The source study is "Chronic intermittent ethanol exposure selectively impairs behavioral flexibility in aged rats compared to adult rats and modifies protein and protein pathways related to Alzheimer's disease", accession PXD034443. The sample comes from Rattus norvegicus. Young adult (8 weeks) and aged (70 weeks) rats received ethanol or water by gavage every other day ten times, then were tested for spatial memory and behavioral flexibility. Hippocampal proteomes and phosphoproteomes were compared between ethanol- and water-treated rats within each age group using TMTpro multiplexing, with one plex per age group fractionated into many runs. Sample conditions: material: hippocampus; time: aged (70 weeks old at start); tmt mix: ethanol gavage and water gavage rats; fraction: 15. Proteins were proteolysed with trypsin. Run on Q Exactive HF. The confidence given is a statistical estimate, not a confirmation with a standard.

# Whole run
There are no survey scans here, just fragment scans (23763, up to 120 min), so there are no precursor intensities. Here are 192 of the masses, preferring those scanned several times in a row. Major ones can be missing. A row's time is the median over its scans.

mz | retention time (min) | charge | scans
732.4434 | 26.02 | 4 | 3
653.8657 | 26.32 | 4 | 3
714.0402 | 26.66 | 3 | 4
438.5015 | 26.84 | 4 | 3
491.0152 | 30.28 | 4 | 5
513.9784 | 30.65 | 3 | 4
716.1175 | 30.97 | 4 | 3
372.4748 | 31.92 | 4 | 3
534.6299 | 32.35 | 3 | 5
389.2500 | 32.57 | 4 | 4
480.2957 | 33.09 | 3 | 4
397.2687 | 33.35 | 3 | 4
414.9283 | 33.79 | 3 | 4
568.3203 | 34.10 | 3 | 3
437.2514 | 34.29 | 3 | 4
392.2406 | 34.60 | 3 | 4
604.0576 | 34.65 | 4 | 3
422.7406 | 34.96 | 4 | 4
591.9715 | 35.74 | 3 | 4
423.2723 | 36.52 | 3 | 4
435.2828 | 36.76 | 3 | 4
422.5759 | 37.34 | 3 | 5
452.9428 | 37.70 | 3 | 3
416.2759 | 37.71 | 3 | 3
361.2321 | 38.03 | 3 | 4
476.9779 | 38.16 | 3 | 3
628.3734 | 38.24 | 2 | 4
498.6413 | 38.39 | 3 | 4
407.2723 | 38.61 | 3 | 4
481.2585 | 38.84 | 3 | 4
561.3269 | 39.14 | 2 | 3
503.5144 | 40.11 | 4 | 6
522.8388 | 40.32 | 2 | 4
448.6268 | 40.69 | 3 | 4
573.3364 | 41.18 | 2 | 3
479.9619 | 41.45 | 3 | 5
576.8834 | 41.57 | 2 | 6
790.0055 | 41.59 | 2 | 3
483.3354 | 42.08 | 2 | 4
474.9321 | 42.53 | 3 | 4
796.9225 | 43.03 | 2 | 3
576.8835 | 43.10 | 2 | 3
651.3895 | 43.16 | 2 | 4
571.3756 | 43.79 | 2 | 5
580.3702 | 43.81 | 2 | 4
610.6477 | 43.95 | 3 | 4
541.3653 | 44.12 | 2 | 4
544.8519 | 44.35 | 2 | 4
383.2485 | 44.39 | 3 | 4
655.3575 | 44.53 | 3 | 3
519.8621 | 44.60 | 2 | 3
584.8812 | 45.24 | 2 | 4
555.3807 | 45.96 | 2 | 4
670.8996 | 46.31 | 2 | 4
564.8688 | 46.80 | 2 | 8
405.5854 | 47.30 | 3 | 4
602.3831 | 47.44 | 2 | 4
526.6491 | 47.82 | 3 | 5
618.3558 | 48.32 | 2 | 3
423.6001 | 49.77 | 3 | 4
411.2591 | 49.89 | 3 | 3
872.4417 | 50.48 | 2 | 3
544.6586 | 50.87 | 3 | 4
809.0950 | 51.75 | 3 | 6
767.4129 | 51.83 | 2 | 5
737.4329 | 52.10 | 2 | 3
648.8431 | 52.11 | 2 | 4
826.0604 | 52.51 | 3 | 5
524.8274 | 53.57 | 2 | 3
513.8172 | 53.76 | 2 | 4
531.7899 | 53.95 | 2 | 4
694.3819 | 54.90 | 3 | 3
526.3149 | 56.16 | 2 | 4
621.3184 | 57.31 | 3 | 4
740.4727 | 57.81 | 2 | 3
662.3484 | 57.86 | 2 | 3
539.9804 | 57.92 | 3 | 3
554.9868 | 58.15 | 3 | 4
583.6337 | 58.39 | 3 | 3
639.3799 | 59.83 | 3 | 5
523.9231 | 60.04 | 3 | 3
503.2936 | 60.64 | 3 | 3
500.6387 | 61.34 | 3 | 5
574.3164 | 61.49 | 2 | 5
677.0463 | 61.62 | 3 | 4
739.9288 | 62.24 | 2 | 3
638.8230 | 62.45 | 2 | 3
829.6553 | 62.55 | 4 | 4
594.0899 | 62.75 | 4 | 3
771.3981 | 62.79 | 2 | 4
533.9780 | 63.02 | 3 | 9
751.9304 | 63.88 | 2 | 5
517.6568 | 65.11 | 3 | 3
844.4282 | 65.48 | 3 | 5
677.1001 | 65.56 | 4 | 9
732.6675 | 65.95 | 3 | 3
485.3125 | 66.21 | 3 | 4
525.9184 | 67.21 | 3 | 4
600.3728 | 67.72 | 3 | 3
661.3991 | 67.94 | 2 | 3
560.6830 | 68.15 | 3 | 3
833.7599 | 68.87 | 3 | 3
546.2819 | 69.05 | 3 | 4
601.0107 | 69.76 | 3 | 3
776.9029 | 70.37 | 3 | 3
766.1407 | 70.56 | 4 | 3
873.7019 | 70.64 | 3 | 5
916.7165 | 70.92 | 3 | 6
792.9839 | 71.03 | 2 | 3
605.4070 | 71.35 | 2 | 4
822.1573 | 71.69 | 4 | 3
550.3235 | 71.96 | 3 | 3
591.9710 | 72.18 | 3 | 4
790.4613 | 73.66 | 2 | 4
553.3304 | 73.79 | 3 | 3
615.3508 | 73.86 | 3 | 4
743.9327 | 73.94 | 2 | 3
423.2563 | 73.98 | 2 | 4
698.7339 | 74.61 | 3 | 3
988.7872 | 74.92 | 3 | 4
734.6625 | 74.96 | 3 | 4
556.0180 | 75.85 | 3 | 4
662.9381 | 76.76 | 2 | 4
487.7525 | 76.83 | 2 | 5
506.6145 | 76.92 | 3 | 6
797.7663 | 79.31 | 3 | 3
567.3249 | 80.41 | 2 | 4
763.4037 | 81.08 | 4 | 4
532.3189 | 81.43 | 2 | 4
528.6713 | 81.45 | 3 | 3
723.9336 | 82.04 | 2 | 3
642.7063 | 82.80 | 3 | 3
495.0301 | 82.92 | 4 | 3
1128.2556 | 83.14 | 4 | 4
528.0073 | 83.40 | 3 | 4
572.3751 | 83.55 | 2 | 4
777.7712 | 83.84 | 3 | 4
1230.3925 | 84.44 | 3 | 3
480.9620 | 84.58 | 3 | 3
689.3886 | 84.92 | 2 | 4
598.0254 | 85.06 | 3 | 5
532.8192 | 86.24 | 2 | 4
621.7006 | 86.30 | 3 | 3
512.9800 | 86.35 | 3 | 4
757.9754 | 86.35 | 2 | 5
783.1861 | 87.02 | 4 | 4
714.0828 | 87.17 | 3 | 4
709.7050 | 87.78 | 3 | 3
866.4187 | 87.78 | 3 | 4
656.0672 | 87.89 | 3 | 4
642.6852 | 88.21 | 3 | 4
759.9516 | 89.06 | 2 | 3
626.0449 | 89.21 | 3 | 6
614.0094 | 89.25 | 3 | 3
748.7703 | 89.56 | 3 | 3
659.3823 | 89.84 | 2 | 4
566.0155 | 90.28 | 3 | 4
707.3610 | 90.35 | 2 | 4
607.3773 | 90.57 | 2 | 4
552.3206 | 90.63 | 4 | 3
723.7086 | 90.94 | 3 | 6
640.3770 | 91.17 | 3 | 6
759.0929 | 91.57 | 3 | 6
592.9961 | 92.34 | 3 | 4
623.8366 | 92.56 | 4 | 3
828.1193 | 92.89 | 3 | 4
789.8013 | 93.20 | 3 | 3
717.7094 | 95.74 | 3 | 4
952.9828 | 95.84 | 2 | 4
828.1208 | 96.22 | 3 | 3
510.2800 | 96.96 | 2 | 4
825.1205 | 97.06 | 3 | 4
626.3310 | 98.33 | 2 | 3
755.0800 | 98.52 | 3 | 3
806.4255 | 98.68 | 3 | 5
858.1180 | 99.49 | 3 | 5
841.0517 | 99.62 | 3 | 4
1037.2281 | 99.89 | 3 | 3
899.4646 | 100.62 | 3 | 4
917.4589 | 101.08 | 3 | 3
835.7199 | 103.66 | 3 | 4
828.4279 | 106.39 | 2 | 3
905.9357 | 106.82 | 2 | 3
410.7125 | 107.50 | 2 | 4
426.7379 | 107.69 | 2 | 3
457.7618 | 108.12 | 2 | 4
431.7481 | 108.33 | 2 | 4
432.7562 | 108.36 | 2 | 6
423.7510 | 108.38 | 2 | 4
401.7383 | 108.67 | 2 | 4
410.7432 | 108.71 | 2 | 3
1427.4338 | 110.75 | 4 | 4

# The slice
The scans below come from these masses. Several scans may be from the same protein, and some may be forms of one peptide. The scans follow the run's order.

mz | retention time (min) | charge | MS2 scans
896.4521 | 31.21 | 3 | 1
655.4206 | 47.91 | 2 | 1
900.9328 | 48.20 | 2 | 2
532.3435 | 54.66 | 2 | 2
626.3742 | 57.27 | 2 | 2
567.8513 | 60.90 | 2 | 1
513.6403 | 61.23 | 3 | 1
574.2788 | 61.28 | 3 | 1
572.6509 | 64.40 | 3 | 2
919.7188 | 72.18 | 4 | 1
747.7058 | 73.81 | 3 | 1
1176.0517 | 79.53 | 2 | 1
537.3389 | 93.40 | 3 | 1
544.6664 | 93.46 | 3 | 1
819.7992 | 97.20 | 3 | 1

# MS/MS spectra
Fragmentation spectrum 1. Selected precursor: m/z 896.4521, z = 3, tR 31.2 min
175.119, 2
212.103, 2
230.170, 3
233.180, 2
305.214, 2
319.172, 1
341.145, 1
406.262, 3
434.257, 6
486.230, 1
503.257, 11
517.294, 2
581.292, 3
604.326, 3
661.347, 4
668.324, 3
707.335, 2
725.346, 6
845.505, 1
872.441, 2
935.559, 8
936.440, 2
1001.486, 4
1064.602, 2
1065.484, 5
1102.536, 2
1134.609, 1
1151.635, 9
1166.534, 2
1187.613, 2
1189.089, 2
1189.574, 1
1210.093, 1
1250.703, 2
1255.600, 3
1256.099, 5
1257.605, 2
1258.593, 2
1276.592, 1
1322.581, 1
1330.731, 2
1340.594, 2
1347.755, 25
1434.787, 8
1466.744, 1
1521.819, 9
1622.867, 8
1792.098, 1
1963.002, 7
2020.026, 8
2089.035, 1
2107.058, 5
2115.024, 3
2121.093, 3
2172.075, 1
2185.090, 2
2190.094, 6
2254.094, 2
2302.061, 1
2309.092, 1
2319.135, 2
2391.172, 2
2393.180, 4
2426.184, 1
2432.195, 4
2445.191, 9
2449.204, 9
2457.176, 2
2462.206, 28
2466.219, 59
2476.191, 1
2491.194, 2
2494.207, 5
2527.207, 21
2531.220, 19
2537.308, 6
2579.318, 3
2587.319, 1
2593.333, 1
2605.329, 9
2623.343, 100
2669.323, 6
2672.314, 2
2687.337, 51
Likeliest peptide: [TMTpro]-EM[Oxidation]SGPNETSSPVSEK[TMTpro]PSGSR (0.99)
Source protein: SRC kinase signaling inhibitor 1 (Srcin1, A0ABK0LBK2)
Annotation: [(175.119, "y_1"), (319.172, "y_3"), (503.257, "y_5"), (935.559, "y_6"), (1064.602, "y_7"), (1151.635, "y_8"), (1250.703, "y_9"), (1347.755, "y_10"), (1434.787, "y_11"), (1521.819, "y_12"), (1622.867, "y_13"), (1963.002, "y_16"), (2020.026, "y_17"), (2107.058, "y_18"), (2254.094, "y_19"), (434.257, "b_1"), (581.292, "b_2"), (668.324, "b_3"), (725.346, "b_4"), (936.440, "b_6"), (1065.484, "b_7"), (1166.534, "b_8"), (1340.594, "b_10"), (2185.090, "b_15"), (2426.184, "b_18"), (486.230, "y_5-17"), (1134.609, "y_8-17"), (1330.731, "y_10-17"), (2089.035, "y_18-18"), (2190.094, "y_19-64"), (517.294, "b_2-64"), (604.326, "b_3-64"), (661.347, "b_4-64"), (707.335, "b_4-18"), (872.441, "b_6-64"), (1001.486, "b_7-64"), (1102.536, "b_8-64"), (1276.592, "b_10-64"), (1322.581, "b_10-18"), (2121.093, "b_15-64"), (406.262, "a_1"), (2687.337, "parent"), (341.145, "int(PNE)"), (845.505, "int(PVSEK[TMTpro])"), (305.214, "intact tag")]

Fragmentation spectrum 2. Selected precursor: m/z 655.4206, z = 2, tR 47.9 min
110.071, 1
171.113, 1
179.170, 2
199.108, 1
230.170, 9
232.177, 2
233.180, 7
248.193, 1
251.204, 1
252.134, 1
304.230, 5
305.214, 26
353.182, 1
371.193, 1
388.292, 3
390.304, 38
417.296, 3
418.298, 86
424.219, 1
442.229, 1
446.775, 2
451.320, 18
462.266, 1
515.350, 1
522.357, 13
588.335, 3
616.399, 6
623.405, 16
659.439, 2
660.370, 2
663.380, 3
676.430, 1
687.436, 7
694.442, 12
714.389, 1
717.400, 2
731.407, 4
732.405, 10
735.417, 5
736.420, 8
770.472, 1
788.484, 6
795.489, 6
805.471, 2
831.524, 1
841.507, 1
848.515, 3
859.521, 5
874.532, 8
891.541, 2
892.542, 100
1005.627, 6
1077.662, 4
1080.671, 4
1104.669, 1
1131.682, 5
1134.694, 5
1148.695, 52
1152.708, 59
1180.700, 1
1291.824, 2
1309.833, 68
Likeliest peptide: [TMTpro]-LPTATAK[TMTpro] (0.99)
Source protein: A-type potassium channel modulatory protein DPP6 (Dpp6, P46101)
Annotation: [(451.320, "y_1"), (522.357, "y_2"), (623.405, "y_3"), (694.442, "y_4"), (795.489, "y_5"), (892.542, "y_6"), (446.775, "y_6^2+"), (418.298, "b_1"), (515.350, "b_2"), (616.399, "b_3"), (687.436, "b_4"), (788.484, "b_5"), (859.521, "b_6"), (676.430, "y_4-18"), (874.532, "y_6-18"), (770.472, "b_5-18"), (841.507, "b_6-18"), (390.304, "a_1"), (659.439, "a_4"), (831.524, "a_6"), (1309.833, "parent"), (171.113, "int(PT-28)"), (199.108, "int(PT)"), (371.193, "int(PTAT)"), (442.229, "int(PTATA)"), (305.214, "intact tag")]

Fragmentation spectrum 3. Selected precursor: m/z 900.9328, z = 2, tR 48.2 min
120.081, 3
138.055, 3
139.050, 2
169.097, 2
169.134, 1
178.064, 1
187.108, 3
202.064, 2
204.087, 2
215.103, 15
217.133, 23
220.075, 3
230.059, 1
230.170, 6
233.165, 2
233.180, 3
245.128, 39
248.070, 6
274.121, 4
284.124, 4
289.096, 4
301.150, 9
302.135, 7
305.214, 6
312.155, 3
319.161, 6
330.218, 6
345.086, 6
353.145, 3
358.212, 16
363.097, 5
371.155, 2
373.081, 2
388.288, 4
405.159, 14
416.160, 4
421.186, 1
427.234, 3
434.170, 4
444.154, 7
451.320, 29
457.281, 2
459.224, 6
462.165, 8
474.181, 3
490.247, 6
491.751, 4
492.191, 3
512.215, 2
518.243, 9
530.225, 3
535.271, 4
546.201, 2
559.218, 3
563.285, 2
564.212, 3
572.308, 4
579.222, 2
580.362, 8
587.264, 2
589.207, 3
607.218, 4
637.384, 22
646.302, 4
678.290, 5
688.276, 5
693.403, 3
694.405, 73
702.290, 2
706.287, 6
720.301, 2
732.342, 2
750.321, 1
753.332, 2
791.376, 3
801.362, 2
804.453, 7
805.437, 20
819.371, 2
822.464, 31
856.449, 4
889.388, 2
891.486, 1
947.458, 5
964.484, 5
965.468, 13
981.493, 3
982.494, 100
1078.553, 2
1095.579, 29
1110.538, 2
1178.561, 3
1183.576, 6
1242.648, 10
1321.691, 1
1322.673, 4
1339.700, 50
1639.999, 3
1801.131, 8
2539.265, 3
Likeliest peptide: VDSC[Carbamidomethyl]PFIC[Carbamidomethyl]QGGEK[TMTpro] (0.99)
Source protein: Microtubule-associated protein (Map4, A0A8I5ZRQ1)
Annotation: [(451.320, "y_1"), (580.362, "y_2"), (637.384, "y_3"), (694.405, "y_4"), (822.464, "y_5"), (982.494, "y_6"), (491.751, "y_6^2+"), (1095.579, "y_7"), (1242.648, "y_8"), (1339.700, "y_9"), (215.103, "b_2"), (302.135, "b_3"), (462.165, "b_4"), (559.218, "b_5"), (706.287, "b_6"), (819.371, "b_7"), (804.453, "y_5-18"), (805.437, "y_5-17"), (964.484, "y_6-18"), (965.468, "y_6-17"), (1078.553, "y_7-17"), (1321.691, "y_9-18"), (1322.673, "y_9-17"), (284.124, "b_3-18"), (444.154, "b_4-18"), (688.276, "b_6-18"), (801.362, "b_7-18"), (187.108, "a_2"), (434.170, "a_4"), (678.290, "a_6"), (791.376, "a_7"), (217.133, "int(PF-28)"), (220.075, "int(SC[Carbamidomethyl]-28)"), (230.059, "int(SC[Carbamidomethyl]-18)"), (245.128, "int(PF)"), (248.070, "int(SC[Carbamidomethyl])"), (274.121, "int(IC[Carbamidomethyl])"), (289.096, "int(C[Carbamidomethyl]Q)"), (345.086, "int(DSC[Carbamidomethyl]-18)"), (358.212, "int(PFI)"), (363.097, "int(DSC[Carbamidomethyl])"), (405.159, "int(C[Carbamidomethyl]PF)"), (492.191, "int(SC[Carbamidomethyl]PF)"), (518.243, "int(C[Carbamidomethyl]PFI)"), (646.302, "int(PFIC[Carbamidomethyl]Q)"), (120.081, "imm. F"), (305.214, "intact tag")]

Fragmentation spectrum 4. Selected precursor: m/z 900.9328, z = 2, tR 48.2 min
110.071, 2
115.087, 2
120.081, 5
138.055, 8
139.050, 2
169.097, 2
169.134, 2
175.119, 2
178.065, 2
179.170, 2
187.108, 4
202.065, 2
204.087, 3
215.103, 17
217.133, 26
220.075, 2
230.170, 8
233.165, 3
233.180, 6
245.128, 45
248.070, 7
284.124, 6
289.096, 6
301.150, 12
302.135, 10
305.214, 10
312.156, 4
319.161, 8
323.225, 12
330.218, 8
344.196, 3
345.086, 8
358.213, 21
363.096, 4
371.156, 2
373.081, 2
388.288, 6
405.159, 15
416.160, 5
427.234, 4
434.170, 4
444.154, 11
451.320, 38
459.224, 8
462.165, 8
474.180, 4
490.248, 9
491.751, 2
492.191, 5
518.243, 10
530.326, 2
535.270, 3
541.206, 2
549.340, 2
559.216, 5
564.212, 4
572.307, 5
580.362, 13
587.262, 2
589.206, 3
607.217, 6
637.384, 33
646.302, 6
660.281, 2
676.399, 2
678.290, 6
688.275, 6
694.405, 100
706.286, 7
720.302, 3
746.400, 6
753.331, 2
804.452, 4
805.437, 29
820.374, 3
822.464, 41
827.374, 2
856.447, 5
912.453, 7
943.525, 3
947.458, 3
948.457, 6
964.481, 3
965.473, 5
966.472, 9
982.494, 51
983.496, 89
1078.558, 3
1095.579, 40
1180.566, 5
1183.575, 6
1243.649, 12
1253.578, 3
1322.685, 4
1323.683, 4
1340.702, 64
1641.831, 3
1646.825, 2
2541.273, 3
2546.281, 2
Same precursor as scan 3 and at about the same time. The peaks in common include that scan's y_1, y_2, y_3, y_4, y_5, y_6, y_6^2+ and y_7.
Likeliest peptide: VDSC[Carbamidomethyl]PFIC[Carbamidomethyl]QGGEK[TMTpro] (0.99)
Source protein: Microtubule-associated protein (Map4, A0A8I5ZRQ1)
Annotation: [(451.320, "y_1"), (580.362, "y_2"), (637.384, "y_3"), (694.405, "y_4"), (822.464, "y_5"), (982.494, "y_6"), (491.751, "y_6^2+"), (1095.579, "y_7"), (215.103, "b_2"), (302.135, "b_3"), (462.165, "b_4"), (559.216, "b_5"), (706.286, "b_6"), (676.399, "y_4-18"), (804.452, "y_5-18"), (805.437, "y_5-17"), (964.481, "y_6-18"), (965.473, "y_6-17"), (1078.558, "y_7-17"), (1322.685, "y_9-17"), (284.124, "b_3-18"), (444.154, "b_4-18"), (541.206, "b_5-18"), (688.275, "b_6-18"), (187.108, "a_2"), (434.170, "a_4"), (678.290, "a_6"), (217.133, "int(PF-28)"), (220.075, "int(SC[Carbamidomethyl]-28)"), (245.128, "int(PF)"), (248.070, "int(SC[Carbamidomethyl])"), (289.096, "int(C[Carbamidomethyl]Q)"), (345.086, "int(DSC[Carbamidomethyl]-18)"), (358.213, "int(PFI)"), (363.096, "int(DSC[Carbamidomethyl])"), (405.159, "int(C[Carbamidomethyl]PF)"), (492.191, "int(SC[Carbamidomethyl]PF)"), (518.243, "int(C[Carbamidomethyl]PFI)"), (646.302, "int(PFIC[Carbamidomethyl]Q)"), (120.081, "imm. F"), (305.214, "intact tag"), (1323.683, "y_9-17 M+1")]

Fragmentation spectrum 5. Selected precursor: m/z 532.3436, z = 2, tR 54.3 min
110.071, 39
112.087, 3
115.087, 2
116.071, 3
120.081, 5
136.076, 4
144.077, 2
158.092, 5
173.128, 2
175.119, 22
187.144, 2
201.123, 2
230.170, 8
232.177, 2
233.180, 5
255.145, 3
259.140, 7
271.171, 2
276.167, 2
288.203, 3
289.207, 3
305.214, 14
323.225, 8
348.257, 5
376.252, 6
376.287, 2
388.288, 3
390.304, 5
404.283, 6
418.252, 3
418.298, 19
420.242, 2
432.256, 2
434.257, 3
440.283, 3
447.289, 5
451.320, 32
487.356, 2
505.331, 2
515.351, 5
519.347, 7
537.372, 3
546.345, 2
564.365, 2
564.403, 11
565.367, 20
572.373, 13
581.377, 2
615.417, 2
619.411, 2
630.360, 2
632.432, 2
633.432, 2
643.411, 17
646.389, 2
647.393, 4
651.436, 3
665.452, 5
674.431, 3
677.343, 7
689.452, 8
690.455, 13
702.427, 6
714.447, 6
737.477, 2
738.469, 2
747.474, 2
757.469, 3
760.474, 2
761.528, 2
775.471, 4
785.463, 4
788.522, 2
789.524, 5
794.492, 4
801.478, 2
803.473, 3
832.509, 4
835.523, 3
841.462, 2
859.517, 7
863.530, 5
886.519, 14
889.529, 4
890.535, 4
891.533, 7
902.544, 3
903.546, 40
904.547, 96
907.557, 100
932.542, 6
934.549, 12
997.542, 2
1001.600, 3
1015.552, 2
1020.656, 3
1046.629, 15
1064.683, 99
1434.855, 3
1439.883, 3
Likeliest peptide: [TMTpro]-LTLGVTR (0.70)
Source protein: Tubulin polyglutamylase complex subunit 2 (Tpgs2, Q6AXS8), if the peptide is right
Annotation: [(175.119, "y_1"), (276.167, "y_2"), (432.256, "y_4"), (646.389, "y_6"), (418.298, "b_1"), (519.347, "b_2"), (632.432, "b_3"), (689.452, "b_4"), (788.522, "b_5"), (158.092, "y_1-17"), (259.140, "y_2-17"), (390.304, "a_1"), (112.087, "imm. R-17"), (305.214, "intact tag")]

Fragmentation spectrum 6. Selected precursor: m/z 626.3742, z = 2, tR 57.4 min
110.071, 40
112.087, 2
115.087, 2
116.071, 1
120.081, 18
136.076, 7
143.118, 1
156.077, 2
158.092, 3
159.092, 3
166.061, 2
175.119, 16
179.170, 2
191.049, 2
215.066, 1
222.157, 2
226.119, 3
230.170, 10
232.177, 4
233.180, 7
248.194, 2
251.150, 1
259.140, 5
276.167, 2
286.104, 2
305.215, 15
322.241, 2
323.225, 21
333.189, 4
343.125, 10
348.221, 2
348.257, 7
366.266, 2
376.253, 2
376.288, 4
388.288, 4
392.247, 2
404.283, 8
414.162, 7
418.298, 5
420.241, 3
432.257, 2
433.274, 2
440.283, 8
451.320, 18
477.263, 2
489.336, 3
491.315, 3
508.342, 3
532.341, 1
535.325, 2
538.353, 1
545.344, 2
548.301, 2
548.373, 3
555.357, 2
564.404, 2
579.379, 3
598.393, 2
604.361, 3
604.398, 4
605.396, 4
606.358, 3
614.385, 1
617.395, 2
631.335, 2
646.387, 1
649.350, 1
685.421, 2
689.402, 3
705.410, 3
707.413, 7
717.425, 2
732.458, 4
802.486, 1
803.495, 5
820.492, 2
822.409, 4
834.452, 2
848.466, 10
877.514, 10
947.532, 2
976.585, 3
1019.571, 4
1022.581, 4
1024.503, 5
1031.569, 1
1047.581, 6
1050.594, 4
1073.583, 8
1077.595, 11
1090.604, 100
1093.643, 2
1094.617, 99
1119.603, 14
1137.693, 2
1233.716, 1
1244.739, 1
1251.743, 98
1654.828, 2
Likeliest peptide: [TMTpro]-VMATIGVTR (0.90)
Source protein: Protein phosphatase 1H (Ppm1h, Q5M821) (or a close relative)
Annotation: [(175.119, "y_1"), (276.167, "y_2"), (432.257, "y_4"), (545.344, "y_5"), (646.387, "y_6"), (717.425, "y_7"), (848.466, "y_8"), (404.283, "b_1"), (535.325, "b_2"), (606.358, "b_3"), (707.413, "b_4"), (820.492, "b_5"), (877.514, "b_6"), (976.585, "b_7"), (158.092, "y_1-17"), (259.140, "y_2-17"), (689.402, "b_4-18"), (802.486, "b_5-18"), (376.288, "a_1"), (1251.743, "parent"), (112.087, "imm. R-17"), (305.215, "intact tag")]

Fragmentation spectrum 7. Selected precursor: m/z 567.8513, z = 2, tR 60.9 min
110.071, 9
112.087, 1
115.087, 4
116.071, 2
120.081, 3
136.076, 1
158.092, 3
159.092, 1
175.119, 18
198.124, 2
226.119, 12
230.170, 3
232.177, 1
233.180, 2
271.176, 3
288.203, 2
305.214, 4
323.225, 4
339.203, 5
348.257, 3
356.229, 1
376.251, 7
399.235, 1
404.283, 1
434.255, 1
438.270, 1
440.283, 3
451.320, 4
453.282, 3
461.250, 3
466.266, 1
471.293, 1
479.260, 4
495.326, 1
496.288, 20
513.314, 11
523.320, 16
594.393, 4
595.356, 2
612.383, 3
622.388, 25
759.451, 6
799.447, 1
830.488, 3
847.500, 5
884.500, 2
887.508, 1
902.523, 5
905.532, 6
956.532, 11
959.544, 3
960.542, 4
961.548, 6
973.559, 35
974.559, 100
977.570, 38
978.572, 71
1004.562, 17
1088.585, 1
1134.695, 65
Likeliest peptide: [TMTpro]-AFVPQLR (0.99)
Source protein: SWI/SNF-related matrix-associated actin-dependent regulator of chromatin subfamily A member 4 (Smarca4, Q8K1P7)
Annotation: [(175.119, "y_1"), (288.203, "y_2"), (513.314, "y_4"), (612.383, "y_5"), (759.451, "y_6"), (376.251, "b_1"), (523.320, "b_2"), (622.388, "b_3"), (847.500, "b_5"), (158.092, "y_1-17"), (271.176, "y_2-17"), (399.235, "y_3-17"), (496.288, "y_4-17"), (595.356, "y_5-17"), (348.257, "a_1"), (495.326, "a_2"), (594.393, "a_3"), (1134.695, "parent"), (339.203, "int(PQL)"), (438.270, "int(VPQL)"), (112.087, "imm. R-17"), (120.081, "imm. F"), (305.214, "intact tag")]

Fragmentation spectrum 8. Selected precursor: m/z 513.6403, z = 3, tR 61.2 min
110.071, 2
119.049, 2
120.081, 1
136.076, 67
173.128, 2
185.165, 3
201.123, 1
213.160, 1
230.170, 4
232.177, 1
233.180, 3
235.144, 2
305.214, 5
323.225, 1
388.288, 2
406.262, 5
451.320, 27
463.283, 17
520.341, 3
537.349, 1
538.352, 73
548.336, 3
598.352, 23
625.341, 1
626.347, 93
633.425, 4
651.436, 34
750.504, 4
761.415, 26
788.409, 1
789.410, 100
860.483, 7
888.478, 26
Likeliest peptide: [TMTpro]-TGYYVLSK[TMTpro] (0.99)
Source protein: A-type potassium channel modulatory protein DPP6 (Dpp6, P46101)
Annotation: [(451.320, "y_1"), (538.352, "y_2"), (651.436, "y_3"), (750.504, "y_4"), (406.262, "b_1"), (463.283, "b_2"), (626.347, "b_3"), (789.410, "b_4"), (888.478, "b_5"), (520.341, "y_2-18"), (633.425, "y_3-18"), (598.352, "a_3"), (761.415, "a_4"), (860.483, "a_5"), (173.128, "int(LS-28)"), (185.165, "int(VL-28)"), (201.123, "int(LS)"), (213.160, "int(VL)"), (136.076, "imm. Y"), (305.214, "intact tag")]

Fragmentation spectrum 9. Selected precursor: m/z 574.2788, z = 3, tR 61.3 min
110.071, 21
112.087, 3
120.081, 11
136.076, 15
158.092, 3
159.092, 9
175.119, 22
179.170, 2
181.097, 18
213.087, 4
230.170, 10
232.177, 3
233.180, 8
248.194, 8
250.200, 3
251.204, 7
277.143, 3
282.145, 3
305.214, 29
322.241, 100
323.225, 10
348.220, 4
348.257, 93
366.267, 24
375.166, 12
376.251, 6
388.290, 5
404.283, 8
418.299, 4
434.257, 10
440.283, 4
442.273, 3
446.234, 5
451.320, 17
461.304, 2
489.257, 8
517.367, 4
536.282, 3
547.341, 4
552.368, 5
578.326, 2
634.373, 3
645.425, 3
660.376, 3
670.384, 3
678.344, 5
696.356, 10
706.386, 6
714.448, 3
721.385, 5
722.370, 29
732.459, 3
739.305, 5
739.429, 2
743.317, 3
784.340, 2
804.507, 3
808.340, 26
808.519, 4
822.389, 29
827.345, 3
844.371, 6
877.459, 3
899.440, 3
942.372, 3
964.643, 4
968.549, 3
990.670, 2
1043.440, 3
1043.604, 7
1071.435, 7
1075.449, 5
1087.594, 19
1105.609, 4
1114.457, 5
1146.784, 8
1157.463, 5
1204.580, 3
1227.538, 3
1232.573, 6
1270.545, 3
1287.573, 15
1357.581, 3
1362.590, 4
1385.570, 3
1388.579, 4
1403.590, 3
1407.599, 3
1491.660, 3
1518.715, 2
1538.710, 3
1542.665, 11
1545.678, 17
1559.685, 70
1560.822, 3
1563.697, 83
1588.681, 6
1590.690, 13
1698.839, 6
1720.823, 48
Likeliest peptide: [TMTpro]-EISQDGFEWQR with a sodium ion in place of a proton (+21.982 Da) (unlocalised) (0.40)
Source protein: Microtubule-associated protein (Map4, A0A8I5ZRQ1), if the peptide is right
Annotation: [(175.119, "y_1"), (489.257, "y_3"), (822.389, "y_6"), (1287.573, "y_10"), (434.257, "b_1"), (547.341, "b_2"), (634.373, "b_3"), (899.440, "b_5"), (1232.573, "b_8"), (158.092, "y_1-17"), (942.372, "y_7-17"), (1157.463, "y_9-17"), (1270.545, "y_10-17"), (1204.580, "a_8"), (1720.823, "parent"), (112.087, "imm. R-17"), (120.081, "imm. F"), (159.092, "imm. W"), (305.214, "intact tag")]

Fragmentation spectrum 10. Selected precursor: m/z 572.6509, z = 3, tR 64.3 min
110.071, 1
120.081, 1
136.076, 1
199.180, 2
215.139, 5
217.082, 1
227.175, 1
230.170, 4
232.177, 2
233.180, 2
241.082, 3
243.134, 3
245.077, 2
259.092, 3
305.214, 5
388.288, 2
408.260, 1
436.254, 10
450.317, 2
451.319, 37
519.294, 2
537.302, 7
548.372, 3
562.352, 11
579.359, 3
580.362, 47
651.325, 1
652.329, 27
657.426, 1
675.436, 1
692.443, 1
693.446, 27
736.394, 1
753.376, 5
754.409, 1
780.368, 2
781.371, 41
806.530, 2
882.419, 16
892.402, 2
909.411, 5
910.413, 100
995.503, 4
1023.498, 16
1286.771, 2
Likeliest peptide: [TMTpro]-MTDEEILEK[TMTpro] (0.99)
Source protein: Serine/threonine-protein kinase PAK 3 (Pak3, Q62829)
Annotation: [(451.319, "y_1"), (580.362, "y_2"), (693.446, "y_3"), (806.530, "y_4"), (436.254, "b_1"), (537.302, "b_2"), (652.329, "b_3"), (781.371, "b_4"), (910.413, "b_5"), (1023.498, "b_6"), (562.352, "y_2-18"), (675.436, "y_3-18"), (519.294, "b_2-18"), (892.402, "b_5-18"), (408.260, "a_1"), (753.376, "a_4"), (882.419, "a_5"), (995.503, "a_6"), (199.180, "int(IL-28)"), (215.139, "int(EI-28)"), (217.082, "int(TD)"), (227.175, "int(IL)"), (241.082, "int(EE-18)"), (243.134, "int(EI)"), (245.077, "int(DE)"), (259.092, "int(EE)"), (305.214, "intact tag")]

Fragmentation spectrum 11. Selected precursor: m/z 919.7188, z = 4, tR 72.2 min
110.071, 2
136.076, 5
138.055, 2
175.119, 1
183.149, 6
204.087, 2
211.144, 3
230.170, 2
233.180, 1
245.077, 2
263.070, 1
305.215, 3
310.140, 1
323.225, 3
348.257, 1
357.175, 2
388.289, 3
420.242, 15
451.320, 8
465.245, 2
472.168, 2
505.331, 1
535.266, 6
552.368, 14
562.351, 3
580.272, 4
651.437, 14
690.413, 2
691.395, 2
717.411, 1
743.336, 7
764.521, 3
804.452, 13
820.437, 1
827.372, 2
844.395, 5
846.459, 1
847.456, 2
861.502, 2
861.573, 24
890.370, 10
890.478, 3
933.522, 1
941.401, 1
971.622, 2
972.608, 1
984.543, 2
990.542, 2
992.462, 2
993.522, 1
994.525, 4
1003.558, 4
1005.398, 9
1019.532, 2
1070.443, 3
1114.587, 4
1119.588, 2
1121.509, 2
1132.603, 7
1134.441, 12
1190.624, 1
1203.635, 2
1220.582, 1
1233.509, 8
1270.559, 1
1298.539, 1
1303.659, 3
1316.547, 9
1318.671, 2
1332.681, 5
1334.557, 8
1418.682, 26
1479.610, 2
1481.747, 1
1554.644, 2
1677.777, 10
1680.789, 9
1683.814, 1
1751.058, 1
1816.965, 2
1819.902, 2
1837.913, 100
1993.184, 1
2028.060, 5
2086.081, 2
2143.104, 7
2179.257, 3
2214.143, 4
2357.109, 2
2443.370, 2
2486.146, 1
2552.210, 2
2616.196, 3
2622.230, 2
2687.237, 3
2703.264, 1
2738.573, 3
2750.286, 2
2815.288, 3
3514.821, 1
Likeliest peptide: [TMTpro]-C[Carbamidomethyl]DYM[Oxidation]DEVTYGELEK[TMTpro]EEAQPIVTK[TMTpro] (0.99)
Source protein: Heterogeneous nuclear ribonucleoprotein U-like protein 2 (Hnrnpul2, A6HZV0)
Annotation: [(451.320, "y_1"), (552.368, "y_2"), (651.437, "y_3"), (764.521, "y_4"), (861.573, "y_5"), (1751.058, "y_10"), (1993.184, "y_12"), (2179.257, "y_14"), (2443.370, "y_16"), (465.245, "b_1"), (580.272, "b_2"), (743.336, "b_3"), (890.370, "b_4"), (1005.398, "b_5"), (1134.441, "b_6"), (1233.509, "b_7"), (1334.557, "b_8"), (1554.644, "b_10"), (2616.196, "b_16"), (2687.237, "b_17"), (2815.288, "b_18"), (971.622, "y_6-18"), (972.608, "y_6-17"), (941.401, "b_5-64"), (1070.443, "b_6-64"), (1270.559, "b_8-64"), (1316.547, "b_8-18"), (1479.610, "b_9-18"), (2552.210, "b_16-64"), (691.395, "int(EK[TMTpro]E)"), (820.437, "int(EK[TMTpro]EE)"), (136.076, "imm. Y"), (305.215, "intact tag")]

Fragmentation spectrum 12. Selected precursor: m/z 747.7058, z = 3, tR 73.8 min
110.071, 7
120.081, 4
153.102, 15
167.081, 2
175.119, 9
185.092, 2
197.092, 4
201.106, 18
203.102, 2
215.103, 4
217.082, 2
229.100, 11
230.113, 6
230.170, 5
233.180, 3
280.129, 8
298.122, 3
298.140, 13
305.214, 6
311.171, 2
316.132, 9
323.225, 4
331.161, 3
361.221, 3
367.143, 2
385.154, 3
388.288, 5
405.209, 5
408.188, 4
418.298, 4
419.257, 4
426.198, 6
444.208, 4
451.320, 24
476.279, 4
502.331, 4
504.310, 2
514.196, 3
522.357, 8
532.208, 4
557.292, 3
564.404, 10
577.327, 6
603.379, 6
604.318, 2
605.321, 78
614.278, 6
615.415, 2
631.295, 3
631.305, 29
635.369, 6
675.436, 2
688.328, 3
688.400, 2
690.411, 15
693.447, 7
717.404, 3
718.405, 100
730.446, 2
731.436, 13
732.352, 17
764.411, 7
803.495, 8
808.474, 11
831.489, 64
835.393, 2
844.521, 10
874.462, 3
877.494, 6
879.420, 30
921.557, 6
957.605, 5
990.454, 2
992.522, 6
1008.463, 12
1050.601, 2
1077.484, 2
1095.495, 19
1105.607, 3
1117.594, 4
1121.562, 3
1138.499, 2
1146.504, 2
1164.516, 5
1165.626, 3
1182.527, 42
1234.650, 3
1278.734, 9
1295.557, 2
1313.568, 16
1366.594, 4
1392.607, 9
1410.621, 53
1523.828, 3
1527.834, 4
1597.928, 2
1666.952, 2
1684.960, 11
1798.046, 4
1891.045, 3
Likeliest peptide: [TMTpro]-NGEIIPMSSEFTPETER (0.99)
Source protein: Protein phosphatase 1H (Ppm1h, Q5M821)
Annotation: [(175.119, "y_1"), (405.209, "y_3"), (631.305, "y_5"), (732.352, "y_6"), (879.420, "y_7"), (1008.463, "y_8"), (1095.495, "y_9"), (1182.527, "y_10"), (1313.568, "y_11"), (1410.621, "y_12"), (419.257, "b_1"), (476.279, "b_2"), (605.321, "b_3"), (718.405, "b_4"), (831.489, "b_5"), (614.278, "y_5-17"), (990.454, "y_8-18"), (1077.484, "y_9-18"), (1164.516, "y_10-18"), (1295.557, "y_11-18"), (1392.607, "y_12-18"), (577.327, "a_3"), (690.411, "a_4"), (803.495, "a_5"), (201.106, "int(PM-28)"), (217.082, "int(SE)"), (229.100, "int(PM)"), (298.122, "int(PMS-18)"), (316.132, "int(PMS)"), (532.208, "int(PMSSE)"), (120.081, "imm. F"), (305.214, "intact tag")]

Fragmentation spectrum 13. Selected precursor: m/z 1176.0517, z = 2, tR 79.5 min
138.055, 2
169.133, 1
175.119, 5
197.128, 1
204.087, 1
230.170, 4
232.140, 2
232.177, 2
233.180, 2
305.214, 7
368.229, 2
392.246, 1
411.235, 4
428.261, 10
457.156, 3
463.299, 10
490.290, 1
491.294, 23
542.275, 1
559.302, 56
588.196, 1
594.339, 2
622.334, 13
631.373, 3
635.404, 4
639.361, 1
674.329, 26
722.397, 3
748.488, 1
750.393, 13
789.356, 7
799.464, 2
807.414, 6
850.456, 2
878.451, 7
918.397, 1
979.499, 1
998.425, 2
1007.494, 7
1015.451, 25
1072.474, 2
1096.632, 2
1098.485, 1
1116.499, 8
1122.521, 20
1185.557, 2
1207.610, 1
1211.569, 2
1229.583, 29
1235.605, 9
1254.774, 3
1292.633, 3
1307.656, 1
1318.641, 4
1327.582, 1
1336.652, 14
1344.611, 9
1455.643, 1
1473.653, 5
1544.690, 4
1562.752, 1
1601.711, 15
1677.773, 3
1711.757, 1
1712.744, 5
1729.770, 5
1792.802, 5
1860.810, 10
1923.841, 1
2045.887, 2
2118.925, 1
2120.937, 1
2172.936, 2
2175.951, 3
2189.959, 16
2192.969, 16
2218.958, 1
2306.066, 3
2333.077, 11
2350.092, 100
Likeliest peptide: [TMTpro]-WMQGAEDLTPEDDMPVGR (0.99)
Source protein: Receptor-type tyrosine-protein phosphatase S (Ptprs, Q64605)
Annotation: [(175.119, "y_1"), (232.140, "y_2"), (428.261, "y_4"), (559.302, "y_5"), (674.329, "y_6"), (789.356, "y_7"), (918.397, "y_8"), (1015.451, "y_9"), (1116.499, "y_10"), (1229.583, "y_11"), (1344.611, "y_12"), (1473.653, "y_13"), (1544.690, "y_14"), (1601.711, "y_15"), (1729.770, "y_16"), (1860.810, "y_17"), (491.294, "b_1"), (622.334, "b_2"), (750.393, "b_3"), (807.414, "b_4"), (878.451, "b_5"), (1007.494, "b_6"), (1122.521, "b_7"), (1235.605, "b_8"), (1336.652, "b_9"), (1562.752, "b_11"), (1677.773, "b_12"), (1792.802, "b_13"), (1923.841, "b_14"), (411.235, "y_4-17"), (542.275, "y_5-17"), (998.425, "y_9-17"), (1098.485, "y_10-18"), (1211.569, "y_11-18"), (1327.582, "y_12-17"), (1455.643, "y_13-18"), (1711.757, "y_16-18"), (1712.744, "y_16-17"), (1318.641, "b_9-18"), (463.299, "a_1"), (594.339, "a_2"), (722.397, "a_3"), (850.456, "a_5"), (979.499, "a_6"), (1207.610, "a_8"), (169.133, "int(PV-28)"), (197.128, "int(PV)"), (457.156, "int(PEDD)"), (588.196, "int(PEDDM)"), (305.214, "intact tag")]

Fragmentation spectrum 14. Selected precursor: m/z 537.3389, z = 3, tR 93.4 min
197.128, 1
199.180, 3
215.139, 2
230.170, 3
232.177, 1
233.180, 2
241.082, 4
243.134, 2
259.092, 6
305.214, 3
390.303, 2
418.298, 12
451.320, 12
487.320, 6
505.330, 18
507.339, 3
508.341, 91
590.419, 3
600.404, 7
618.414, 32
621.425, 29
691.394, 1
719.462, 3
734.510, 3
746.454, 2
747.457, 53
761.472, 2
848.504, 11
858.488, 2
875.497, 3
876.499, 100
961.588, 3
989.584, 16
Likeliest peptide: [TMTpro]-LSLEELLGK[TMTpro] (0.99)
Source protein: Inactive dipeptidyl peptidase 10 (Dpp10, Q6Q629)
Annotation: [(451.320, "y_1"), (508.341, "y_2"), (621.425, "y_3"), (734.510, "y_4"), (418.298, "b_1"), (505.330, "b_2"), (618.414, "b_3"), (747.457, "b_4"), (876.499, "b_5"), (989.584, "b_6"), (487.320, "b_2-18"), (600.404, "b_3-18"), (858.488, "b_5-18"), (390.303, "a_1"), (590.419, "a_3"), (719.462, "a_4"), (848.504, "a_5"), (961.588, "a_6"), (215.139, "int(LE-28)"), (241.082, "int(EE-18)"), (243.134, "int(LE)"), (259.092, "int(EE)"), (305.214, "intact tag")]

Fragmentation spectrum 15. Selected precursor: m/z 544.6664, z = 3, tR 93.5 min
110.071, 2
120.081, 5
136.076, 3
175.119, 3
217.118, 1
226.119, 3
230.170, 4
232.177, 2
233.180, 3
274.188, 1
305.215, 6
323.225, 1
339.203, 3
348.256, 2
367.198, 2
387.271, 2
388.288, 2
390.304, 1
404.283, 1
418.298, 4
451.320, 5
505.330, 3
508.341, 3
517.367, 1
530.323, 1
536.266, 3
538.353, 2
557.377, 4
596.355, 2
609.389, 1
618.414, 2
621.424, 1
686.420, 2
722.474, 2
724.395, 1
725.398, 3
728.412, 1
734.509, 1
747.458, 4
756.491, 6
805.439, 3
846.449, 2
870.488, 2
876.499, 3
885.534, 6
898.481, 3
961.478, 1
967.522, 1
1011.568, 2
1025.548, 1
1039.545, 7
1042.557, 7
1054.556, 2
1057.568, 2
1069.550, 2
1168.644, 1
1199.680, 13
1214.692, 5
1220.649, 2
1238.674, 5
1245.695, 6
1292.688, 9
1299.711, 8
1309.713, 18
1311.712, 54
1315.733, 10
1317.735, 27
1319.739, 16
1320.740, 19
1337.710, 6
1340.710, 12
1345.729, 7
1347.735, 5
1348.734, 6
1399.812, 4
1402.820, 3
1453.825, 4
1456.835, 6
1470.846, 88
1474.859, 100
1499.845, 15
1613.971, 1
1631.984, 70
Likeliest peptide: [TMTpro]-LSLEELLGK[TMTpro], carrying a sodium ion in place of a proton (+21.982 Da) at an undetermined site (0.40)
Source protein: Inactive dipeptidyl peptidase 10 (Dpp10, Q6Q629), if the peptide is right
Annotation: [(451.320, "y_1"), (508.341, "y_2"), (621.424, "y_3"), (734.509, "y_4"), (885.534, "y_5"), (1214.692, "y_8"), (418.298, "b_1"), (505.330, "b_2"), (618.414, "b_3"), (747.458, "b_4"), (898.481, "b_5"), (1011.568, "b_6"), (390.304, "a_1"), (870.488, "a_5"), (1631.984, "parent"), (305.215, "intact tag")]

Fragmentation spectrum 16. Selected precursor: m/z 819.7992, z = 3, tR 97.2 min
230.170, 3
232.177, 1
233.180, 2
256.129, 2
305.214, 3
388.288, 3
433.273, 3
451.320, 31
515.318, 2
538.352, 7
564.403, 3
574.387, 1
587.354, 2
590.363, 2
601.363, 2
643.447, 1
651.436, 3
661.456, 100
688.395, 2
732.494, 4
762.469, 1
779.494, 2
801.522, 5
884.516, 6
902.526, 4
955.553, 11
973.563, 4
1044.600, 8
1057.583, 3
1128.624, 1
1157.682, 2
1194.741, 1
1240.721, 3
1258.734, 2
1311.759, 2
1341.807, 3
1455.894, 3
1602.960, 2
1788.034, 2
Likeliest peptide: [TMTpro]-QPASLTAALTAAYDQLSK[TMTpro] (0.99)
Source protein: Microtubule-associated protein (Map4, A0A8I5ZRQ1)
Annotation: [(451.320, "y_1"), (538.352, "y_2"), (651.436, "y_3"), (779.494, "y_4"), (1057.583, "y_6"), (1128.624, "y_7"), (433.273, "b_1"), (601.363, "b_3"), (688.395, "b_4"), (902.526, "b_6"), (973.563, "b_7"), (1044.600, "b_8"), (1157.682, "b_9"), (1258.734, "b_10"), (762.469, "y_4-17"), (884.516, "b_6-18"), (955.553, "b_7-18"), (1240.721, "b_10-18"), (1311.759, "b_11-18"), (256.129, "int(PAS)"), (305.214, "intact tag")]

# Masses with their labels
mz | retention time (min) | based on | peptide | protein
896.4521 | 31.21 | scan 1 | [TMTpro]-EM[Oxidation]SGPNETSSPVSEK[TMTpro]PSGSR | Srcin1
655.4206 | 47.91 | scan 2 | [TMTpro]-LPTATAK[TMTpro] | Dpp6
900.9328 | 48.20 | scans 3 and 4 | VDSC[Carbamidomethyl]PFIC[Carbamidomethyl]QGGEK[TMTpro] | Map4
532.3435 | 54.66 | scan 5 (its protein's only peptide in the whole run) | [TMTpro]-LTLGVTR (uncertain) | Tpgs2, if the peptide is right (rests on one peptide)
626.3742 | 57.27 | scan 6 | [TMTpro]-VMATIGVTR | Ppm1h (or a close relative)
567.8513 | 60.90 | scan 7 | [TMTpro]-AFVPQLR | Smarca4
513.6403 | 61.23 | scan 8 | [TMTpro]-TGYYVLSK[TMTpro] | Dpp6
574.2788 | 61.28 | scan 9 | [TMTpro]-EISQDGFEWQR with a sodium ion in place of a proton (+21.982 Da); the site is not settled (only a guess) | Map4, if the peptide is right
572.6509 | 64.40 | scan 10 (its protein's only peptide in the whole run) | [TMTpro]-MTDEEILEK[TMTpro] | Pak3 (rests on one peptide)
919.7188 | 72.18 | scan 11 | [TMTpro]-C[Carbamidomethyl]DYM[Oxidation]DEVTYGELEK[TMTpro]EEAQPIVTK[TMTpro] | Hnrnpul2
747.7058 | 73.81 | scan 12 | [TMTpro]-NGEIIPMSSEFTPETER | Ppm1h
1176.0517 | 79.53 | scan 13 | [TMTpro]-WMQGAEDLTPEDDMPVGR | Ptprs
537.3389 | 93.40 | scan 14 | [TMTpro]-LSLEELLGK[TMTpro] | Dpp10
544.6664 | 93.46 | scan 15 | [TMTpro]-LSLEELLGK[TMTpro], carrying a sodium ion in place of a proton (+21.982 Da) at an undetermined site (only a guess) | Dpp10, if the peptide is right
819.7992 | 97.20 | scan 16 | [TMTpro]-QPASLTAALTAAYDQLSK[TMTpro] | Map4

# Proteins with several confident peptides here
- Scans 2 and 8: 2 peptides of A-type potassium channel modulatory protein DPP6 (Dpp6, P46101). These scans cover residues 210-217 and 847-853 of its 859 residues.
- Scans 3, 4 and 16: 2 peptides of Microtubule-associated protein (Map4, A0A8I5ZRQ1). These scans cover residues 7-24 and 448-460 of its 904 residues. Scan 9 may belong here too.
- Scans 6 and 12: 2 peptides of Protein phosphatase 1H (Ppm1h, Q5M821). These scans cover residues 295-311 and 381-389 of its 513 residues. 1 of the peptides could also come from a close relative.